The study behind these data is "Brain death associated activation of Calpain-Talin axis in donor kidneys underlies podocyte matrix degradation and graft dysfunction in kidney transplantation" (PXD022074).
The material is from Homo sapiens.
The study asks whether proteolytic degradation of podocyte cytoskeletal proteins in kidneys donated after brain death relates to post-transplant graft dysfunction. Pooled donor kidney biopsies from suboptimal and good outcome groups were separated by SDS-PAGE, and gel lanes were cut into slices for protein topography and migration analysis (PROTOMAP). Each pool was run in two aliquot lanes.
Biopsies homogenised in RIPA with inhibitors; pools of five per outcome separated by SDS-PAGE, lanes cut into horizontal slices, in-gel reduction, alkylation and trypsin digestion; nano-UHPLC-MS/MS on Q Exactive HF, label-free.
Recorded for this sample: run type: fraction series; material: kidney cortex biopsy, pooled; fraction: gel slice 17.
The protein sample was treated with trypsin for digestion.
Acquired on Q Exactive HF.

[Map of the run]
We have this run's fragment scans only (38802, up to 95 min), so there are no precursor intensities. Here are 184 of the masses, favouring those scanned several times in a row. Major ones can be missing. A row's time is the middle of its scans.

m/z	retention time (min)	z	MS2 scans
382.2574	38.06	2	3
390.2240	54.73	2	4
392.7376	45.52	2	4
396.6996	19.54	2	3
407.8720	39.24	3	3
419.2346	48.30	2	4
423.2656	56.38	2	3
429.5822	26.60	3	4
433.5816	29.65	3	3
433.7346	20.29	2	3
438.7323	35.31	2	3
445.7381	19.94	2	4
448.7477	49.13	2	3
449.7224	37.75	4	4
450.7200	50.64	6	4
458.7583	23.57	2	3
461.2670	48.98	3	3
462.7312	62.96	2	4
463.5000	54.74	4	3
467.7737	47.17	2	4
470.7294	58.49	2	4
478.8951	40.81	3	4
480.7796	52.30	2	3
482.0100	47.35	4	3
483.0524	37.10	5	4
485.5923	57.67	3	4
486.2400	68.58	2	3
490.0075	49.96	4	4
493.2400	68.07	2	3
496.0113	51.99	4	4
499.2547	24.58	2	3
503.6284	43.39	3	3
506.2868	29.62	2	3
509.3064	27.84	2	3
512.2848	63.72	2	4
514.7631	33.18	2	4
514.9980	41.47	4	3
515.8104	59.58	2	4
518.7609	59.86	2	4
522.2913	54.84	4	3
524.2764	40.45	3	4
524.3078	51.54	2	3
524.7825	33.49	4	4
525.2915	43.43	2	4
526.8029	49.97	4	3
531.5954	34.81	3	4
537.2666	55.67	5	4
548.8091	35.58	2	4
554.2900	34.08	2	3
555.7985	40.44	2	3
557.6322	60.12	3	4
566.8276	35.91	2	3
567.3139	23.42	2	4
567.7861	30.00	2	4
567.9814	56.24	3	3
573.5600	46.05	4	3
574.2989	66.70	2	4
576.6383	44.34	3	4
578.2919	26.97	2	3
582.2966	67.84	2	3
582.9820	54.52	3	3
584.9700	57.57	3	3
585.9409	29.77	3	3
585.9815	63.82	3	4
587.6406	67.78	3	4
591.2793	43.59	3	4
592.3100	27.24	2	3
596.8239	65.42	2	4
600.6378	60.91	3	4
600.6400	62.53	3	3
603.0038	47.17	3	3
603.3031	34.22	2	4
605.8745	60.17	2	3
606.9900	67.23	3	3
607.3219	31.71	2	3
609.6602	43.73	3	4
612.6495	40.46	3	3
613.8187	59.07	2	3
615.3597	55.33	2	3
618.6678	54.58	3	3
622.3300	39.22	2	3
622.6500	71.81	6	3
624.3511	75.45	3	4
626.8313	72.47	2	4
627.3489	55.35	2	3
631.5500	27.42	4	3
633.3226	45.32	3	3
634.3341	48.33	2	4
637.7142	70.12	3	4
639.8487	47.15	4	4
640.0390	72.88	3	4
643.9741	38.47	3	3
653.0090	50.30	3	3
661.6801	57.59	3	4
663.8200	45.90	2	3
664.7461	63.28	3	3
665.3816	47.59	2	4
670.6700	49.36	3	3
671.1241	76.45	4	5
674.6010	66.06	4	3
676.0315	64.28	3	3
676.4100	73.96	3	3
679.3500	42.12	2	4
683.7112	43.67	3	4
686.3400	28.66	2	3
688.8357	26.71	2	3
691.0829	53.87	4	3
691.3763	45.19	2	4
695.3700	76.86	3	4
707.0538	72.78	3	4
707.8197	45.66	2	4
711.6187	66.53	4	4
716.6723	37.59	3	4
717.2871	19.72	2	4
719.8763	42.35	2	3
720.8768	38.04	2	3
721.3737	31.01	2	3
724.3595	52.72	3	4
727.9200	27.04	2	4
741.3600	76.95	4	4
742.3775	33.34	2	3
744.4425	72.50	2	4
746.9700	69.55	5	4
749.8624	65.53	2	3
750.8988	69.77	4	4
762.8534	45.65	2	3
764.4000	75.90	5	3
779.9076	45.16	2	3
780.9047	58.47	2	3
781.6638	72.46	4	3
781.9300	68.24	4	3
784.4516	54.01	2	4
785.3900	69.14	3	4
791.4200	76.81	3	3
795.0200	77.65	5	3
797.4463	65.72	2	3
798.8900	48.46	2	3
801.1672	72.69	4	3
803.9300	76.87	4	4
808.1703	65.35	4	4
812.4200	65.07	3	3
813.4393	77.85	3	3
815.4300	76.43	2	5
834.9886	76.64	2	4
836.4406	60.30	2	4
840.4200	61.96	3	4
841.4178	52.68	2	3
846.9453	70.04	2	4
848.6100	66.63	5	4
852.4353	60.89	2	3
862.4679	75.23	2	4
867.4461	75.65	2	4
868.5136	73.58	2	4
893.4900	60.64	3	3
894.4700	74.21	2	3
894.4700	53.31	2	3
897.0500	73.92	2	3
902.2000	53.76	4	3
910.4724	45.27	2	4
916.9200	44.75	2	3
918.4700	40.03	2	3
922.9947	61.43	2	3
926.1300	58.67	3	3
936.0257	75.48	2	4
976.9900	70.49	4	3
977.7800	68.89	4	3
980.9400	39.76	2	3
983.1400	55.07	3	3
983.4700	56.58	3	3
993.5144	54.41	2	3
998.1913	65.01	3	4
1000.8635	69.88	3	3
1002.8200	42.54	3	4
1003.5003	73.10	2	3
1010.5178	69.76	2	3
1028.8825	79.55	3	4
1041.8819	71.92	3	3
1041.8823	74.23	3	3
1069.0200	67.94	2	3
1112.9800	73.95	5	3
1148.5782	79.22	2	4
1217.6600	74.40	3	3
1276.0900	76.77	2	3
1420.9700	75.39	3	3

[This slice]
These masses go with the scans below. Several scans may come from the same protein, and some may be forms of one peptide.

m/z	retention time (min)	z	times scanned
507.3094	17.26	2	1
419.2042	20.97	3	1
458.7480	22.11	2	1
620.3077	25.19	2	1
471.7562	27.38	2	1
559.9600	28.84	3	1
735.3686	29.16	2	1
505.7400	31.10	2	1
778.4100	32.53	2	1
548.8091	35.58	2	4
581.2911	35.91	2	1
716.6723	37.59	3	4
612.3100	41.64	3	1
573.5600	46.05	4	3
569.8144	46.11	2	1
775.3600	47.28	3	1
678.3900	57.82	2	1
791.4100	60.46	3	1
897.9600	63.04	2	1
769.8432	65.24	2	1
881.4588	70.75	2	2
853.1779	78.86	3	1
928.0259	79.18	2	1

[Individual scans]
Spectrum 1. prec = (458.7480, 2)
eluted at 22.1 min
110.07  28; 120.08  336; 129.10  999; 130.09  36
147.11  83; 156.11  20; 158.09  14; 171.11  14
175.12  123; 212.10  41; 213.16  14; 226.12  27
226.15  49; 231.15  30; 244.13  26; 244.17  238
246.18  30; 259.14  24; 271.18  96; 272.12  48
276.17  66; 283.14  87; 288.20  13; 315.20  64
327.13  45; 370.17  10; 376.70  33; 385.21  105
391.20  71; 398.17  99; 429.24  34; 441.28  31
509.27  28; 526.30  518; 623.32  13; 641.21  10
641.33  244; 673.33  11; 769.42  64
Call: FKDPNAPK
Posterior probability: 0.99
Assignments:
* 120.08 = imm(F)
* 129.10 = y(1)-H2O
* 130.09 = y(1)-NH3
* 147.11 = y(1)
* 212.10 = internal PN
* 226.15 = y(2)-H2O
* 244.13 = internal KD
* 244.17 = y(2)
* 259.14 = b(2)-NH3
* 276.17 = b(2)
* 283.14 = internal PNA
* 315.20 = y(3)
* 327.13 = internal DPN
* 376.70 = y(7)-NH3++
* 385.21 = y(7)++
* 391.20 = b(3)
* 398.17 = internal DPNA
* 429.24 = y(4)
* 526.30 = y(5)
* 623.32 = y(6)-H2O
* 641.33 = y(6)
* 673.33 = b(6)
* 769.42 = y(7)

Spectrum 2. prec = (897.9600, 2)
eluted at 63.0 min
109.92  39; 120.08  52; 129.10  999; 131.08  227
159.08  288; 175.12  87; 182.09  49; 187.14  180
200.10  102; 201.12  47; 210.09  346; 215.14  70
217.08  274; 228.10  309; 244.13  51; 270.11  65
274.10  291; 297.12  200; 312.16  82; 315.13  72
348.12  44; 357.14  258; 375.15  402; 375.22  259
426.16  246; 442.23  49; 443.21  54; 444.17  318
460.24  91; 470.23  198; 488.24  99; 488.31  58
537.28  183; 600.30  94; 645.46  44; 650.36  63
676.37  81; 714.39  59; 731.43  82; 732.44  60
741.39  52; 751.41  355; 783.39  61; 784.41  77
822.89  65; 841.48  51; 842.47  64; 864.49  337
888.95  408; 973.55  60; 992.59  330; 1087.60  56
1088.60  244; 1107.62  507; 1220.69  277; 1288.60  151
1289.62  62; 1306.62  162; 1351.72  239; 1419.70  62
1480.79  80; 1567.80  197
Call: [Acetyl]-NASEMIDKLTLTFNR
Posterior probability: 0.85
Alternatives: anything else (confidence 0.15)
Assignments:
* 120.08 = imm(F)
* 131.08 = internal AS-CO
* 159.08 = internal AS
* 175.12 = y(1)
* 187.14 = internal LT-CO
* 200.10 = a(2)
* 210.09 = b(2)-H2O
* 215.14 = internal LT
* 217.08 = internal SE
* 228.10 = b(2)
* 244.13 = internal DK
* 297.12 = b(3)-H2O
* 315.13 = b(3)
* 348.12 = internal SEM
* 426.16 = b(4)-H2O
* 444.17 = b(4)
* 537.28 = y(4)
* 650.36 = y(5)
* 676.37 = y(11)++
* 751.41 = y(6)
* 784.41 = y(13)++
* 864.49 = y(7)
* 888.95 = precursor-H2O++
* 992.59 = y(8)
* 1107.62 = y(9)
* 1220.69 = y(10)
* 1351.72 = y(11)
* 1480.79 = y(12)
* 1567.80 = y(13)

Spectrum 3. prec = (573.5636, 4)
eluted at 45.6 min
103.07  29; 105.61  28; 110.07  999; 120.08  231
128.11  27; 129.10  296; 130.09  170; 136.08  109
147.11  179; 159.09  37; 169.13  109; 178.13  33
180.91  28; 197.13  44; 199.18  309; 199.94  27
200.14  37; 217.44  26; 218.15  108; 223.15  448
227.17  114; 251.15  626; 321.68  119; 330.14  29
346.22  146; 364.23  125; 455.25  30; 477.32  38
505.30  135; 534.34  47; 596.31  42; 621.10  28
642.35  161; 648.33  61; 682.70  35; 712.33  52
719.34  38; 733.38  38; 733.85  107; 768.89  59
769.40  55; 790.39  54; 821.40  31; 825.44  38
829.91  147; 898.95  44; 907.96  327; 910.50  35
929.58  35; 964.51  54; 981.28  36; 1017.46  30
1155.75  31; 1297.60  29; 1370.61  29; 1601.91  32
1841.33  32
Call: HLLIGVSSDRGLC[Carbamidomethyl]GAIHSSIAK
Posterior probability: 0.98
Assignments:
* 110.07 = imm(H)
* 129.10 = y(1)-H2O
* 130.09 = y(1)-NH3
* 147.11 = y(1)
* 199.18 = internal LL-CO
* 200.14 = y(2)-H2O
* 218.15 = y(2)
* 223.15 = a(2)
* 227.17 = internal LL
* 251.15 = b(2)
* 321.68 = y(6)++
* 346.22 = b(3)-H2O
* 364.23 = b(3)
* 477.32 = b(4)
* 505.30 = y(5)
* 534.34 = b(5)
* 596.31 = b(17)+++
* 642.35 = y(6)
* 733.38 = b(14)++
* 768.89 = b(15)++
* 821.40 = y(16)-NH3++
* 825.44 = b(16)++
* 829.91 = y(16)++
* 898.95 = y(18)-H2O++
* 907.96 = y(18)++
* 964.51 = y(19)++

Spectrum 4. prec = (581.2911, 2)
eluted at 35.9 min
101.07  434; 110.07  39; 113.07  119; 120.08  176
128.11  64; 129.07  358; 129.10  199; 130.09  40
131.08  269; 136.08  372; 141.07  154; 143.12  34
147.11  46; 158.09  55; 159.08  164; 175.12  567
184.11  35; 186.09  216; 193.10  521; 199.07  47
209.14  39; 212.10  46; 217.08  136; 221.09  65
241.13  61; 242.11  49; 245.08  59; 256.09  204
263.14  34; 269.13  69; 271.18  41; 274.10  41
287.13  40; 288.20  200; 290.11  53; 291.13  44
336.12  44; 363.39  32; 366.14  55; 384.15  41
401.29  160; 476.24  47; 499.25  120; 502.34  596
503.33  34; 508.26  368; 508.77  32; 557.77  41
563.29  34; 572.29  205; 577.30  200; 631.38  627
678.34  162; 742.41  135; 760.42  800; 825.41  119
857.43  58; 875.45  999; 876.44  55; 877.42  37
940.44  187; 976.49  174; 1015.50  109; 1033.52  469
Call: GAGTDEETLIR
Posterior probability: 0.99
Assignments:
* 101.07 = a(2)
* 129.07 = b(2)
* 131.08 = internal GT-CO
* 141.07 = internal GT-H2O
* 158.09 = a(3)
* 159.08 = internal GT
* 175.12 = y(1)
* 186.09 = b(3)
* 199.07 = internal TD-H2O
* 217.08 = internal TD
* 245.08 = internal DE
* 256.09 = internal GTD-H2O
* 269.13 = b(4)-H2O
* 271.18 = y(2)-NH3
* 274.10 = internal GTD
* 287.13 = b(4)
* 288.20 = y(2)
* 384.15 = b(5)-H2O
* 401.29 = y(3)
* 502.34 = y(4)
* 508.26 = y(9)-H2O++
* 572.29 = precursor-H2O++
* 631.38 = y(5)
* 742.41 = y(6)-H2O
* 760.42 = y(6)
* 857.43 = y(7)-H2O
* 875.45 = y(7)
* 976.49 = y(8)
* 1015.50 = y(9)-H2O
* 1033.52 = y(9)

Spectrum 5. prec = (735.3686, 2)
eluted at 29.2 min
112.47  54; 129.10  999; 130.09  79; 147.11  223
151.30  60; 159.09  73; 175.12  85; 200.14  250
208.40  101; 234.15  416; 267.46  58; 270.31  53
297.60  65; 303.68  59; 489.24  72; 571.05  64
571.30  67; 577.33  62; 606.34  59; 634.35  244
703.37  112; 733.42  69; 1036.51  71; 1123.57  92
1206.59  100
Call: AKM[Oxidation]SSSEVGPFVSK
Posterior probability: 0.99
Assignments:
* 129.10 = y(1)-H2O
* 130.09 = y(1)-NH3
* 147.11 = y(1)
* 200.14 = b(2)
* 234.15 = y(2)
* 577.33 = y(5)
* 634.35 = y(6)
* 703.37 = precursor-CH4SO++
* 733.42 = y(7)
* 1036.51 = y(10)
* 1123.57 = y(11)
* 1206.59 = y(12)-CH4SO

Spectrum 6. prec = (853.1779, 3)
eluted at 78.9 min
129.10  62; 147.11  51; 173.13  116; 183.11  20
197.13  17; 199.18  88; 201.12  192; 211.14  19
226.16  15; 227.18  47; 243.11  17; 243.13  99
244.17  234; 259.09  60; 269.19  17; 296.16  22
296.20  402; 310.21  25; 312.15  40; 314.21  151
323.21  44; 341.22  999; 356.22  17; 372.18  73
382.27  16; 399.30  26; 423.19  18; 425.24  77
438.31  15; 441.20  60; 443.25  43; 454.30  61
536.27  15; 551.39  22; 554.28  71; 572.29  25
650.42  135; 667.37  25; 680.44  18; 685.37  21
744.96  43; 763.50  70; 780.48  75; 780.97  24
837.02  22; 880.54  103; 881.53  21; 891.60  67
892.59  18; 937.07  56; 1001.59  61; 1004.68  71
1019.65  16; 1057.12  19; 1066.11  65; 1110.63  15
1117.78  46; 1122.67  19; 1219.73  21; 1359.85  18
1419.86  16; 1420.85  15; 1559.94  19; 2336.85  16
Call: LSLLEELSLAENQLLKLPVLPPK
Posterior probability: 0.99
Assignments:
* 129.10 = y(1)-H2O
* 147.11 = y(1)
* 173.13 = a(2)
* 183.11 = b(2)-H2O
* 197.13 = internal PV
* 199.18 = internal LL-CO
* 201.12 = b(2)
* 211.14 = internal LP
* 226.16 = y(2)-H2O
* 227.18 = internal LL
* 243.11 = internal NQ
* 243.13 = internal LE
* 244.17 = y(2)
* 259.09 = internal EE
* 296.20 = b(3)-H2O
* 310.21 = internal LPV
* 314.21 = b(3)
* 323.21 = y(3)-H2O
* 341.22 = y(3)
* 372.18 = internal LEE
* 438.31 = internal KLPV
* 443.25 = internal SLLE
* 454.30 = y(4)
* 650.42 = y(6)
* 667.37 = b(6)-H2O
* 680.44 = y(12)++
* 685.37 = b(6)
* 744.96 = y(13)++
* 763.50 = y(7)
* 780.48 = y(14)++
* 837.02 = y(15)++
* 880.54 = y(16)++
* 891.60 = y(8)
* 937.07 = y(17)++
* 1001.59 = y(18)++
* 1004.68 = y(9)
* 1057.12 = y(19)-H2O++
* 1066.11 = y(19)++
* 1117.78 = y(10)
* 1122.67 = y(20)++
* 1359.85 = y(12)
* 1559.94 = y(14)

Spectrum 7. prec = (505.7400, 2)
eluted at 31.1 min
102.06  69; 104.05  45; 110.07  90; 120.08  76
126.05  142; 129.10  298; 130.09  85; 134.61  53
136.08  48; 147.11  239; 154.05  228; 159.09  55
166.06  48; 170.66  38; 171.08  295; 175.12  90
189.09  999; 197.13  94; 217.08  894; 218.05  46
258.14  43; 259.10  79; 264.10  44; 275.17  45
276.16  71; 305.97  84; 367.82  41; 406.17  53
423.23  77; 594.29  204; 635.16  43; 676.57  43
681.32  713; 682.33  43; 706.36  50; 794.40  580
Call: SELSGNFEK
Posterior probability: 0.90
Assignments:
* 102.06 = imm(E)
* 120.08 = imm(F)
* 129.10 = y(1)-H2O
* 130.09 = y(1)-NH3
* 147.11 = y(1)
* 189.09 = a(2)
* 217.08 = b(2)
* 258.14 = y(2)-H2O
* 259.10 = internal SGN
* 276.16 = y(2)
* 406.17 = internal SGNF
* 423.23 = y(3)
* 594.29 = y(5)
* 681.32 = y(6)
* 794.40 = y(7)

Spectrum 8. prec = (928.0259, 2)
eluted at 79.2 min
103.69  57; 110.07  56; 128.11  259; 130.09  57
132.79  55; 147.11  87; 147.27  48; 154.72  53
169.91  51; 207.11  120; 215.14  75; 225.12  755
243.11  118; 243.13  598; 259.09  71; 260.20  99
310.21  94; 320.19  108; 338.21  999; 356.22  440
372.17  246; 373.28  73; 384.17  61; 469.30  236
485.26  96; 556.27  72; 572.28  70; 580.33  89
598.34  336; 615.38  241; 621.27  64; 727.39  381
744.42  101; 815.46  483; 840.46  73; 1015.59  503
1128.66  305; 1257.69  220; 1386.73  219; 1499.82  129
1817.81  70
Call: [Acetyl]-LSLLEELSLAENQLLK
Posterior probability: 0.90
Assignments:
* 128.11 = a(1)
* 130.09 = y(1)-NH3
* 147.11 = y(1)
* 215.14 = a(2)
* 225.12 = b(2)-H2O
* 243.11 = internal NQ
* 243.13 = b(2)
* 259.09 = internal EE
* 260.20 = y(2)
* 338.21 = b(3)-H2O
* 356.22 = b(3)
* 372.17 = internal LEE
* 373.28 = y(3)
* 469.30 = b(4)
* 485.26 = internal LLEE
* 580.33 = b(5)-H2O
* 598.34 = b(5)
* 615.38 = y(5)
* 727.39 = b(6)
* 744.42 = y(6)
* 815.46 = y(7)
* 840.46 = b(7)
* 1015.59 = y(9)
* 1128.66 = y(10)
* 1257.69 = y(11)
* 1386.73 = y(12)
* 1499.82 = y(13)

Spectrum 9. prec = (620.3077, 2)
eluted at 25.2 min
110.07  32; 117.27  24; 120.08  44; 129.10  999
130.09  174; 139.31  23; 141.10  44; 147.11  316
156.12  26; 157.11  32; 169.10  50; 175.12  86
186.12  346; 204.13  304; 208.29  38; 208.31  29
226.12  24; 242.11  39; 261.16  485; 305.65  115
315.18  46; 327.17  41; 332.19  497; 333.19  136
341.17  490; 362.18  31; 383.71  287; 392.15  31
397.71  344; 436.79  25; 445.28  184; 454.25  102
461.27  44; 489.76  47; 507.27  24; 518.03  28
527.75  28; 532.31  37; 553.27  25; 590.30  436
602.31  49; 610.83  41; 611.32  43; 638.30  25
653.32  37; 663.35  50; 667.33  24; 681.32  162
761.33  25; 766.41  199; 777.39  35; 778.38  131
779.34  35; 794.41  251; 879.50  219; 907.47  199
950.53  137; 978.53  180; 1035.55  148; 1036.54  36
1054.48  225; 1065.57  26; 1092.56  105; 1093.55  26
Call: GKFEDMAKADK
Posterior probability: 0.99
Assignments:
* 120.08 = imm(F)
* 129.10 = y(1)-H2O
* 130.09 = y(1)-NH3
* 147.11 = y(1)
* 169.10 = b(2)-NH3
* 186.12 = b(2)
* 315.18 = b(3)-H2O
* 333.19 = b(3)
* 461.27 = y(4)
* 527.75 = y(9)++
* 532.31 = y(5)
* 663.35 = y(6)
* 761.33 = b(7)-H2O
* 778.38 = y(7)
* 779.34 = b(7)
* 1054.48 = y(9)
Further peaks fit a co-eluting peptide: RMGHAGAIIAGGK, 2+, precursor 619.84. Ions: y(2) 204.13, y(3) 261.16, y(4) 332.19, y(5) 445.28, b(5) 553.27, b(8) 794.41, b(10) 978.53, b(11) 1035.55

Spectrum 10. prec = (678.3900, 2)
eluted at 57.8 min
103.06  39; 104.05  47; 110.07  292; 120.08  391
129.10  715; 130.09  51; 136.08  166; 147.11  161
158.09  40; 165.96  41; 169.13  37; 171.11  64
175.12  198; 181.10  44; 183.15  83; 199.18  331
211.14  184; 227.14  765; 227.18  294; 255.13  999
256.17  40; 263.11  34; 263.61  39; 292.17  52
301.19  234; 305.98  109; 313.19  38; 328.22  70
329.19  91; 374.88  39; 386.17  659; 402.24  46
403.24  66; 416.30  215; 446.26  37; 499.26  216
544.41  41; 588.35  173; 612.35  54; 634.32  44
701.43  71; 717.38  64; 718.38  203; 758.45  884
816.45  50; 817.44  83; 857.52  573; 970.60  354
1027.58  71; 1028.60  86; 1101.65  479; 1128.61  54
Call: [Delta:H(2)C(2)]-EVMLVGIGDKIR
Posterior probability: 0.90
Assignments:
* 104.05 = imm(M)
* 158.09 = y(1)-NH3
* 171.11 = internal GI
* 175.12 = y(1)
* 227.14 = a(2)
* 255.13 = b(2)
* 386.17 = b(3)
* 416.30 = y(3)
* 499.26 = b(4)
* 588.35 = y(5)
* 701.43 = y(6)
* 758.45 = y(7)
* 857.52 = y(8)
* 970.60 = y(9)
* 1101.65 = y(10)

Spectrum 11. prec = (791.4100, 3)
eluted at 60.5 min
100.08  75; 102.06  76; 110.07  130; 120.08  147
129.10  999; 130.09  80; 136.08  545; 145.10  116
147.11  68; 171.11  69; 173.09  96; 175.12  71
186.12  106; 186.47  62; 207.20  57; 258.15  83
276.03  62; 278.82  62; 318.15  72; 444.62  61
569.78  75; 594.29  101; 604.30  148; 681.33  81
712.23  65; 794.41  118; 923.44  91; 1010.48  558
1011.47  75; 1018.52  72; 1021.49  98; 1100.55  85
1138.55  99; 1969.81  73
Call: ATYGKELEEVLKSELSGNFEK isolated at M+1
Posterior probability: 0.99
Assignments:
* 102.06 = imm(E)
* 120.08 = imm(F)
* 129.10 = y(1)-H2O
* 130.09 = y(1)-NH3
* 136.08 = imm(Y)
* 145.10 = a(2)
* 147.11 = y(1)
* 173.09 = b(2)
* 186.12 = internal GK
* 258.15 = y(2)-H2O
* 318.15 = b(3)-H2O
* 569.78 = y(10)++
* 594.29 = y(5)
* 681.33 = y(6)
* 794.41 = y(7)
* 923.44 = y(8)
* 1010.48 = y(9)
* 1018.52 = y(18)++
* 1021.49 = b(9)
* 1138.55 = y(10)

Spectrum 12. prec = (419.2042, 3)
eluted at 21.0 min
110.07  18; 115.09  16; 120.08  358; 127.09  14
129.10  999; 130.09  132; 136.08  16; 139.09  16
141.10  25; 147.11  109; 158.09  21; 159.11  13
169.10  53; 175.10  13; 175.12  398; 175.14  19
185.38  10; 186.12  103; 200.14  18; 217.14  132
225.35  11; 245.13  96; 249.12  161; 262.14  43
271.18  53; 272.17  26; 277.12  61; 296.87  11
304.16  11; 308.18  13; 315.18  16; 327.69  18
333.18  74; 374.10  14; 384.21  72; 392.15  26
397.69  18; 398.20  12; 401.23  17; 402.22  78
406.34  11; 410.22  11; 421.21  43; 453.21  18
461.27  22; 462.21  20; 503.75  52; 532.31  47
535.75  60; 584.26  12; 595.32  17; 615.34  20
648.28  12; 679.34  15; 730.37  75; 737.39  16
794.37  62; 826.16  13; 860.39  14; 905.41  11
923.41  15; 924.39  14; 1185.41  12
Against scan 9, this peptide measures about 15.99 Da heavier. Recurring here: scan 9's b(2), y(1), y(4) and y(5). Moved by the same mass, divided by the ion's charge: scan 9's y(6) to 679.34, y(7) to 794.37, y(9)++ to 535.75.
Call: GKFEDM[Oxidation]AKADK
Posterior probability: 0.99
Assignments:
* 120.08 = imm(F)
* 129.10 = y(1)-H2O
* 130.09 = y(1)-NH3
* 147.11 = y(1)
* 158.09 = b(3)-H2O++
* 169.10 = b(2)-NH3
* 186.12 = b(2)
* 262.14 = y(2)
* 271.18 = internal AKA
* 315.18 = b(3)-H2O
* 333.18 = y(3)
* 392.15 = internal FED
* 397.69 = y(7)++
* 453.21 = b(8)-H2O++
* 461.27 = y(4)
* 462.21 = b(8)++
* 503.75 = y(9)-CH4SO++
* 532.31 = y(5)
* 535.75 = y(9)++
* 615.34 = y(6)-CH4SO
* 679.34 = y(6)
* 730.37 = y(7)-CH4SO
* 794.37 = y(7)
* 905.41 = b(8)-H2O
* 923.41 = y(8)

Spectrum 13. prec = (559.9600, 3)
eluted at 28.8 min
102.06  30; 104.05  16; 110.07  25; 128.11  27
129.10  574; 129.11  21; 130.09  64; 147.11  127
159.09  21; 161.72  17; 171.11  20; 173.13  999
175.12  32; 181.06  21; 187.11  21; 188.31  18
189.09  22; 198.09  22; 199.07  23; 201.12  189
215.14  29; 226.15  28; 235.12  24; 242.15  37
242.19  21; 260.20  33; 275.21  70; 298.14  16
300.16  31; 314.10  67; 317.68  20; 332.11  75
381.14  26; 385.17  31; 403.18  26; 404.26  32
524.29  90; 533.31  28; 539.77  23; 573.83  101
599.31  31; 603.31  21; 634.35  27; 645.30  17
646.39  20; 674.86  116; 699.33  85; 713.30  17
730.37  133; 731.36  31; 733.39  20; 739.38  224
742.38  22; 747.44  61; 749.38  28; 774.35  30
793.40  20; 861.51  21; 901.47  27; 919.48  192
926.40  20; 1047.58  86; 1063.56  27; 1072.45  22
Call: SLESDVKGDTSGNLKK
Posterior probability: 0.99
Assignments:
* 102.06 = imm(E)
* 129.10 = y(1)-H2O
* 130.09 = y(1)-NH3
* 147.11 = y(1)
* 173.13 = a(2)
* 189.09 = internal TS
* 201.12 = b(2)
* 242.19 = internal LK
* 275.21 = y(2)
* 314.10 = internal ESD-H2O
* 332.11 = internal ESD
* 524.29 = y(10)++
* 573.83 = y(11)++
* 646.39 = y(6)
* 674.86 = y(13)++
* 730.37 = y(14)-H2O++
* 739.38 = y(14)++
* 747.44 = y(7)
* 901.47 = y(9)-H2O
* 919.48 = y(9)
* 1047.58 = y(10)

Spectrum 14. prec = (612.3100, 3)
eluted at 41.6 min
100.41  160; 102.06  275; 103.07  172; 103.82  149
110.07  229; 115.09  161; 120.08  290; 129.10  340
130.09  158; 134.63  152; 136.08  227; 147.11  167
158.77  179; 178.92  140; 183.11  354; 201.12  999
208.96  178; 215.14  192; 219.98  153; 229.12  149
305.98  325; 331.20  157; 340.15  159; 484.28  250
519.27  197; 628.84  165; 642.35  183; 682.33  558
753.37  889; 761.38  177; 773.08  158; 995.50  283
Call: unknown

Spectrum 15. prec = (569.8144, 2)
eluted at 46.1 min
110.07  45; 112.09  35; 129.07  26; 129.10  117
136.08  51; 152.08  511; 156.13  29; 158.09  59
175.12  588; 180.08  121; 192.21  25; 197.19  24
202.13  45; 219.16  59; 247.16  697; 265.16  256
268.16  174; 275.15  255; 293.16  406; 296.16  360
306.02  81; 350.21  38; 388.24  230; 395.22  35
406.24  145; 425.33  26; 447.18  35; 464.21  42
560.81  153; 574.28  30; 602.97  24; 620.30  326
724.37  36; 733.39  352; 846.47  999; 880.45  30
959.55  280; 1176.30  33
Call: [Acetyl]-HLLIGVSSDR
Posterior probability: 0.85
Alternatives: anything else (confidence 0.15)
Assignments:
* 110.07 = imm(H)
* 112.09 = imm(R-NH3)
* 152.08 = a(1)
* 158.09 = y(1)-NH3
* 175.12 = y(1)
* 180.08 = b(1)
* 265.16 = a(2)
* 275.15 = b(2)-H2O
* 293.16 = b(2)
* 388.24 = b(3)-H2O
* 406.24 = b(3)
* 447.18 = y(4)-NH3
* 464.21 = y(4)
* 560.81 = precursor-H2O++
* 620.30 = y(6)
* 733.39 = y(7)
* 846.47 = y(8)
* 959.55 = y(9)

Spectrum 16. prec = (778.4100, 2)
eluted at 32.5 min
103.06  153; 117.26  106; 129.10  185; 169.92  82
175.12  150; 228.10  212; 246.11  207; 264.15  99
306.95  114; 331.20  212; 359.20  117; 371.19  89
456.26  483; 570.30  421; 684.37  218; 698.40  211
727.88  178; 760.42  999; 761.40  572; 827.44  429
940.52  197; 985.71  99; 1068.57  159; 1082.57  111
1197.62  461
Call: TSGIEQLEKNPSPR
Posterior probability: 0.99
Assignments:
* 175.12 = y(1)
* 228.10 = b(3)-H2O
* 246.11 = b(3)
* 331.20 = a(4)
* 359.20 = b(4)
* 456.26 = y(4)
* 570.30 = y(5)
* 684.37 = y(12)++
* 698.40 = y(6)
* 727.88 = y(13)++
* 827.44 = y(7)
* 940.52 = y(8)
* 1068.57 = y(9)
* 1197.62 = b(11)

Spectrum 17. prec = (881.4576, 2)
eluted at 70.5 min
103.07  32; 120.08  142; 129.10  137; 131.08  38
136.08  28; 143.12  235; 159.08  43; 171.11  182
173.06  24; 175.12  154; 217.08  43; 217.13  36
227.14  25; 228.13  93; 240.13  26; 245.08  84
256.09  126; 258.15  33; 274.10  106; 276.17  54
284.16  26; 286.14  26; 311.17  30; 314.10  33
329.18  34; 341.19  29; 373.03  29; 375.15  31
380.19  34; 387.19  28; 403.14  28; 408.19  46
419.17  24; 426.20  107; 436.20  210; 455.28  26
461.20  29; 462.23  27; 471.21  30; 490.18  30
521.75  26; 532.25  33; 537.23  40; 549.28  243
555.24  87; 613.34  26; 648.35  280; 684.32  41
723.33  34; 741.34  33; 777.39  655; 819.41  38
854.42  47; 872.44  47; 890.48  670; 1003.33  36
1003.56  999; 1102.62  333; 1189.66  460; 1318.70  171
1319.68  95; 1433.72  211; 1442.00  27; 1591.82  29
Call: GLGTDESVLIEVLC[Carbamidomethyl]TR
Posterior probability: 0.99
Assignments:
* 131.08 = internal GT-CO
* 143.12 = a(2)
* 159.08 = internal GT
* 171.11 = b(2)
* 175.12 = y(1)
* 217.08 = internal TD
* 228.13 = b(3)
* 245.08 = internal DE
* 256.09 = internal GTD-H2O
* 274.10 = internal GTD
* 276.17 = y(2)
* 311.17 = b(4)-H2O
* 329.18 = b(4)
* 419.17 = y(3)-NH3
* 426.20 = b(5)-H2O
* 436.20 = y(3)
* 532.25 = y(4)-NH3
* 549.28 = y(4)
* 555.24 = b(6)-H2O
* 648.35 = y(5)
* 741.34 = b(8)-H2O
* 777.39 = y(6)
* 854.42 = b(9)-H2O
* 872.44 = b(9)
* 890.48 = y(7)
* 1003.56 = y(8)
* 1102.62 = y(9)
* 1189.66 = y(10)
* 1318.70 = y(11)
* 1433.72 = y(12)

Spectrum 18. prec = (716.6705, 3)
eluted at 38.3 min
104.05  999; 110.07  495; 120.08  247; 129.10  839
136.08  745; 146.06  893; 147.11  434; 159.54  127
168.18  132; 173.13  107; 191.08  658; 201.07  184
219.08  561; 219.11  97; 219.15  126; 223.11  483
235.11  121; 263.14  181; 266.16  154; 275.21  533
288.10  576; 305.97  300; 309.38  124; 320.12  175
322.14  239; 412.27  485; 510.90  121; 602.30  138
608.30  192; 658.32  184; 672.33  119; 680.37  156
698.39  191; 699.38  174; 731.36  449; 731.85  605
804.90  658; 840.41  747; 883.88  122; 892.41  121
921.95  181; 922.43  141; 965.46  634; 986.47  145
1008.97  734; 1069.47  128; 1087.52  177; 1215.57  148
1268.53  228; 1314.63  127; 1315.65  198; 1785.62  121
Call: MSSYAFFVQTC[Carbamidomethyl]REEHKK
Posterior probability: 0.99
Assignments:
* 104.05 = imm(M)
* 110.07 = imm(H)
* 120.08 = imm(F)
* 129.10 = y(1)-H2O
* 136.08 = imm(Y)
* 147.11 = y(1)
* 191.08 = a(2)
* 201.07 = b(2)-H2O
* 219.08 = b(2)
* 219.11 = internal AF
* 235.11 = internal YA
* 266.16 = internal HK
* 275.21 = y(2)
* 288.10 = b(3)-H2O
* 322.14 = internal SYA
* 412.27 = y(3)
* 608.30 = y(9)++
* 731.36 = y(11)++
* 804.90 = y(12)++
* 840.41 = y(13)++
* 921.95 = y(14)++
* 965.46 = y(15)++
* 986.47 = y(7)
* 1008.97 = y(16)++
* 1087.52 = y(8)
* 1215.57 = y(9)
* 1314.63 = y(10)

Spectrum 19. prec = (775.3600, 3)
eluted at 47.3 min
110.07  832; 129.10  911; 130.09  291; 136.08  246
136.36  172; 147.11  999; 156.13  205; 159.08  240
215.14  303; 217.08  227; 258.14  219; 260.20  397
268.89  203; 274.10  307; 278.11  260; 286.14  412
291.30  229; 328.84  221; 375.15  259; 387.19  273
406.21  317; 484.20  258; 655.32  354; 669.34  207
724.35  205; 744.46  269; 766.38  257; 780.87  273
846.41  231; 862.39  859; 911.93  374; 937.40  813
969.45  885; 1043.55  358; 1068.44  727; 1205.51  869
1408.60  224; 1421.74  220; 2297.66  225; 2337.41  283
Call: DGLTDVYNKIHMGSC[Carbamidomethyl]AENTAK
Posterior probability: 0.99
Assignments:
* 110.07 = imm(H)
* 129.10 = y(1)-H2O
* 130.09 = y(1)-NH3
* 136.08 = imm(Y)
* 147.11 = y(1)
* 215.14 = internal LT
* 217.08 = internal TD
* 258.14 = a(3)
* 278.11 = internal YN
* 286.14 = b(3)
* 387.19 = b(4)
* 406.21 = internal YNK
* 484.20 = b(5)-H2O
* 766.38 = b(14)++
* 780.87 = y(14)++
* 862.39 = y(15)++
* 911.93 = y(16)++
* 937.40 = y(9)
* 969.45 = y(17)++
* 1068.44 = y(10)
* 1205.51 = y(11)

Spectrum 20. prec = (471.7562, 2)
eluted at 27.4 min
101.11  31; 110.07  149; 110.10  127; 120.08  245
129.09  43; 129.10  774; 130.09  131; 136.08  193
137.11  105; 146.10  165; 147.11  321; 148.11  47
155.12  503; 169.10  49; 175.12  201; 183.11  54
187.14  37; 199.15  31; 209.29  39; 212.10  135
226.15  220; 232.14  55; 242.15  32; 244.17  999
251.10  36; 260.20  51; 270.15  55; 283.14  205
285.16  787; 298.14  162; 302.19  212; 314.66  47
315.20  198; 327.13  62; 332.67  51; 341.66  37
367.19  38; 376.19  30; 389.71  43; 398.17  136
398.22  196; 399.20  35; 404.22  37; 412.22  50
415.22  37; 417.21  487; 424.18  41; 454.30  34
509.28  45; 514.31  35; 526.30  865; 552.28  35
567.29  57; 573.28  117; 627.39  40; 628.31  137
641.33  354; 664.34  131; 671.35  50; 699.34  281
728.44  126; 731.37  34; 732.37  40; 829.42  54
Relative to scan 1, this peptide measures about 26.02 Da heavier. Shared peaks include that scan's y(1), y(2), y(3), y(5) and y(6). Shifted by that mass: that scan's b(2) to 302.19, b(3) to 417.21, b(6) to 699.34.
Call: [Delta:H(2)C(2)]-FKDPNAPK
Posterior probability: 0.90
Assignments:
* 101.11 = imm(K)
* 120.08 = imm(F)
* 129.10 = y(1)-H2O
* 130.09 = y(1)-NH3
* 146.10 = a(1)
* 147.11 = y(1)
* 169.10 = internal AP
* 212.10 = internal PN
* 226.15 = y(2)-H2O
* 244.17 = y(2)
* 283.14 = internal PNA
* 285.16 = b(2)-NH3
* 302.19 = b(2)
* 314.66 = b(5)++
* 315.20 = y(3)
* 327.13 = internal DPN
* 341.66 = b(6)-NH3++
* 398.17 = internal DPNA
* 399.20 = b(3)-H2O
* 412.22 = y(4)-NH3
* 417.21 = b(3)
* 509.28 = y(5)-NH3
* 526.30 = y(5)
* 628.31 = b(5)
* 641.33 = y(6)
* 671.35 = a(6)
* 699.34 = b(6)

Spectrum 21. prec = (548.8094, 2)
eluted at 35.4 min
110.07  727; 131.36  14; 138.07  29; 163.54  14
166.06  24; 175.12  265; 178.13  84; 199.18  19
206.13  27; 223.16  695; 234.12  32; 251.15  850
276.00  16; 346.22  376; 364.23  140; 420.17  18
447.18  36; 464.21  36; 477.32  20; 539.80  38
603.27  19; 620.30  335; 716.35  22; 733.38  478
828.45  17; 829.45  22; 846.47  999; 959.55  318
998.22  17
Compared with scan 15, this peptide measures about 42.01 Da lighter. Shared peaks include scan 15's y(1), y(4), y(6), y(7), y(8) and y(9). Shifted by that mass: that scan's b(2) to 251.15, b(3) to 364.23.
Call: HLLIGVSSDR
Posterior probability: 0.99
Assignments:
* 110.07 = imm(H)
* 175.12 = y(1)
* 223.16 = a(2)
* 251.15 = b(2)
* 346.22 = b(3)-H2O
* 364.23 = b(3)
* 447.18 = y(4)-NH3
* 464.21 = y(4)
* 477.32 = b(4)
* 539.80 = precursor-H2O++
* 603.27 = y(6)-NH3
* 620.30 = y(6)
* 716.35 = y(7)-NH3
* 733.38 = y(7)
* 829.45 = y(8)-NH3
* 846.47 = y(8)
* 959.55 = y(9)

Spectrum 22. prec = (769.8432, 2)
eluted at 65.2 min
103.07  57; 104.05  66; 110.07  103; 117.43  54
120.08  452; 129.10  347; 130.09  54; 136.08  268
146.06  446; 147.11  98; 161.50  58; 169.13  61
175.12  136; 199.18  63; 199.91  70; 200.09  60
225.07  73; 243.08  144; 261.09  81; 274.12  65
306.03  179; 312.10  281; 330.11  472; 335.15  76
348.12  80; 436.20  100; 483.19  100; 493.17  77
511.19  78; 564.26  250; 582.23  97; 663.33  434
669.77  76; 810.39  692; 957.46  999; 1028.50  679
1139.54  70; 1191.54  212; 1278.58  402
Call: [Delta:H(2)C(2)]-M[Oxidation]SSYAFFVQTC[Carbamidomethyl]R
Posterior probability: 0.85
Alternatives: anything else (confidence 0.15)
Assignments:
* 104.05 = imm(M)
* 120.08 = imm(F)
* 136.08 = imm(Y)
* 146.06 = a(1)
* 175.12 = y(1)
* 243.08 = b(2)-H2O
* 261.09 = b(2)
* 330.11 = b(3)-H2O
* 335.15 = y(2)
* 348.12 = b(3)
* 436.20 = y(3)
* 493.17 = b(4)-H2O
* 511.19 = b(4)
* 564.26 = y(4)
* 582.23 = b(5)
* 663.33 = y(5)
* 810.39 = y(6)
* 957.46 = y(7)
* 1028.50 = y(8)
* 1278.58 = y(10)

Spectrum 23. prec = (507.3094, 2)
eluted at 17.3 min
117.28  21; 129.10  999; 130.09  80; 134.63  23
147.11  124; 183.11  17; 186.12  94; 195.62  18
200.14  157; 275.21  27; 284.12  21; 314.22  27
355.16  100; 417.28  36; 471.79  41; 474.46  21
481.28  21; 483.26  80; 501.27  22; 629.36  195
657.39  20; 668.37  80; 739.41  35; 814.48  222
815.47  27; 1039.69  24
Call: AKGKPDAAKK
Posterior probability: 0.99
Assignments:
* 129.10 = y(1)-H2O
* 130.09 = y(1)-NH3
* 147.11 = y(1)
* 183.11 = b(2)-NH3
* 186.12 = internal KG
* 200.14 = b(2)
* 275.21 = y(2)
* 284.12 = internal PDA
* 314.22 = internal KGK
* 355.16 = internal PDAA
* 417.28 = y(4)
* 471.79 = y(9)++
* 483.26 = internal PDAAK
* 629.36 = y(6)
* 668.37 = b(7)
* 739.41 = b(8)
* 814.48 = y(8)

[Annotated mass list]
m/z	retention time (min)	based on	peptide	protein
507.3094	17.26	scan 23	AKGKPDAAKK	HMGB1
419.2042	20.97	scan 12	GKFEDM[Oxidation]AKADK	HMGB1 (or a close relative)
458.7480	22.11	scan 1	FKDPNAPK	HMGB1 (or a close relative)
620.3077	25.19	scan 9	GKFEDMAKADK	HMGB1 (or a close relative)
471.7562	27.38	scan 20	[Delta:H(2)C(2)]-FKDPNAPK	HMGB1 (or a close relative)
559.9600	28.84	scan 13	SLESDVKGDTSGNLKK	ANXA13
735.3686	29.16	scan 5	AKM[Oxidation]SSSEVGPFVSK	AUH
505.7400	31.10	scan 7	SELSGNFEK	ANXA13 (or a close relative)
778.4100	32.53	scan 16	TSGIEQLEKNPSPR	SULT1B1
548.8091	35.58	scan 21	HLLIGVSSDR	ATP5F1C
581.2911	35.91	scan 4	GAGTDEETLIR	ANXA13
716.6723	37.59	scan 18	MSSYAFFVQTC[Carbamidomethyl]REEHKK	HMGB1 (or a close relative)
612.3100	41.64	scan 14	unlabelled	-
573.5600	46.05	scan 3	HLLIGVSSDRGLC[Carbamidomethyl]GAIHSSIAK	ATP5F1C
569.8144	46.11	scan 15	[Acetyl]-HLLIGVSSDR	ATP5F1C
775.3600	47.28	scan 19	DGLTDVYNKIHMGSC[Carbamidomethyl]AENTAK	ACAT1
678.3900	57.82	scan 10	[Delta:H(2)C(2)]-EVMLVGIGDKIR	ATP5F1C
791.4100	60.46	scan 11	ATYGKELEEVLKSELSGNFEK isolated at M+1	ANXA13
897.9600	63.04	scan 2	[Acetyl]-NASEMIDKLTLTFNR	ATP5F1C
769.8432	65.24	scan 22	[Delta:H(2)C(2)]-M[Oxidation]SSYAFFVQTC[Carbamidomethyl]R	HMGB1 (or a close relative)
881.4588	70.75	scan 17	GLGTDESVLIEVLC[Carbamidomethyl]TR	ANXA13
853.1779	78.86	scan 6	LSLLEELSLAENQLLKLPVLPPK	OGN
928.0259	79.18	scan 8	[Acetyl]-LSLLEELSLAENQLLK	OGN

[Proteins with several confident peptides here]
- Scans 1, 9, 12, 18, 20, 22 and 23: 5 peptides of High mobility group protein B1 (HMGB1, P09429). These scans cover residues 13-29, 58-68, 89-96 and 164-173 of its 215 residues. 4 of the peptides could also come from a close relative.
- Scans 2, 3, 10, 15 and 21: 4 peptides of ATP synthase F(1) complex subunit gamma, mitochondrial (ATP5F1C, P36542). These scans cover residues 91-112, 127-138 and 263-277 of its 298 residues.
- Scans 4, 7, 11, 13 and 17: 5 peptides of Annexin A13 (ANXA13, P27216). These scans cover residues 58-78, 101-116, 135-150 and 260-270 of its 316 residues. 1 of the peptides could also come from a close relative.
- Scans 6 and 8: 2 peptides of Mimecan (OGN, P20774). These scans cover residues 166-188 of its 298 residues.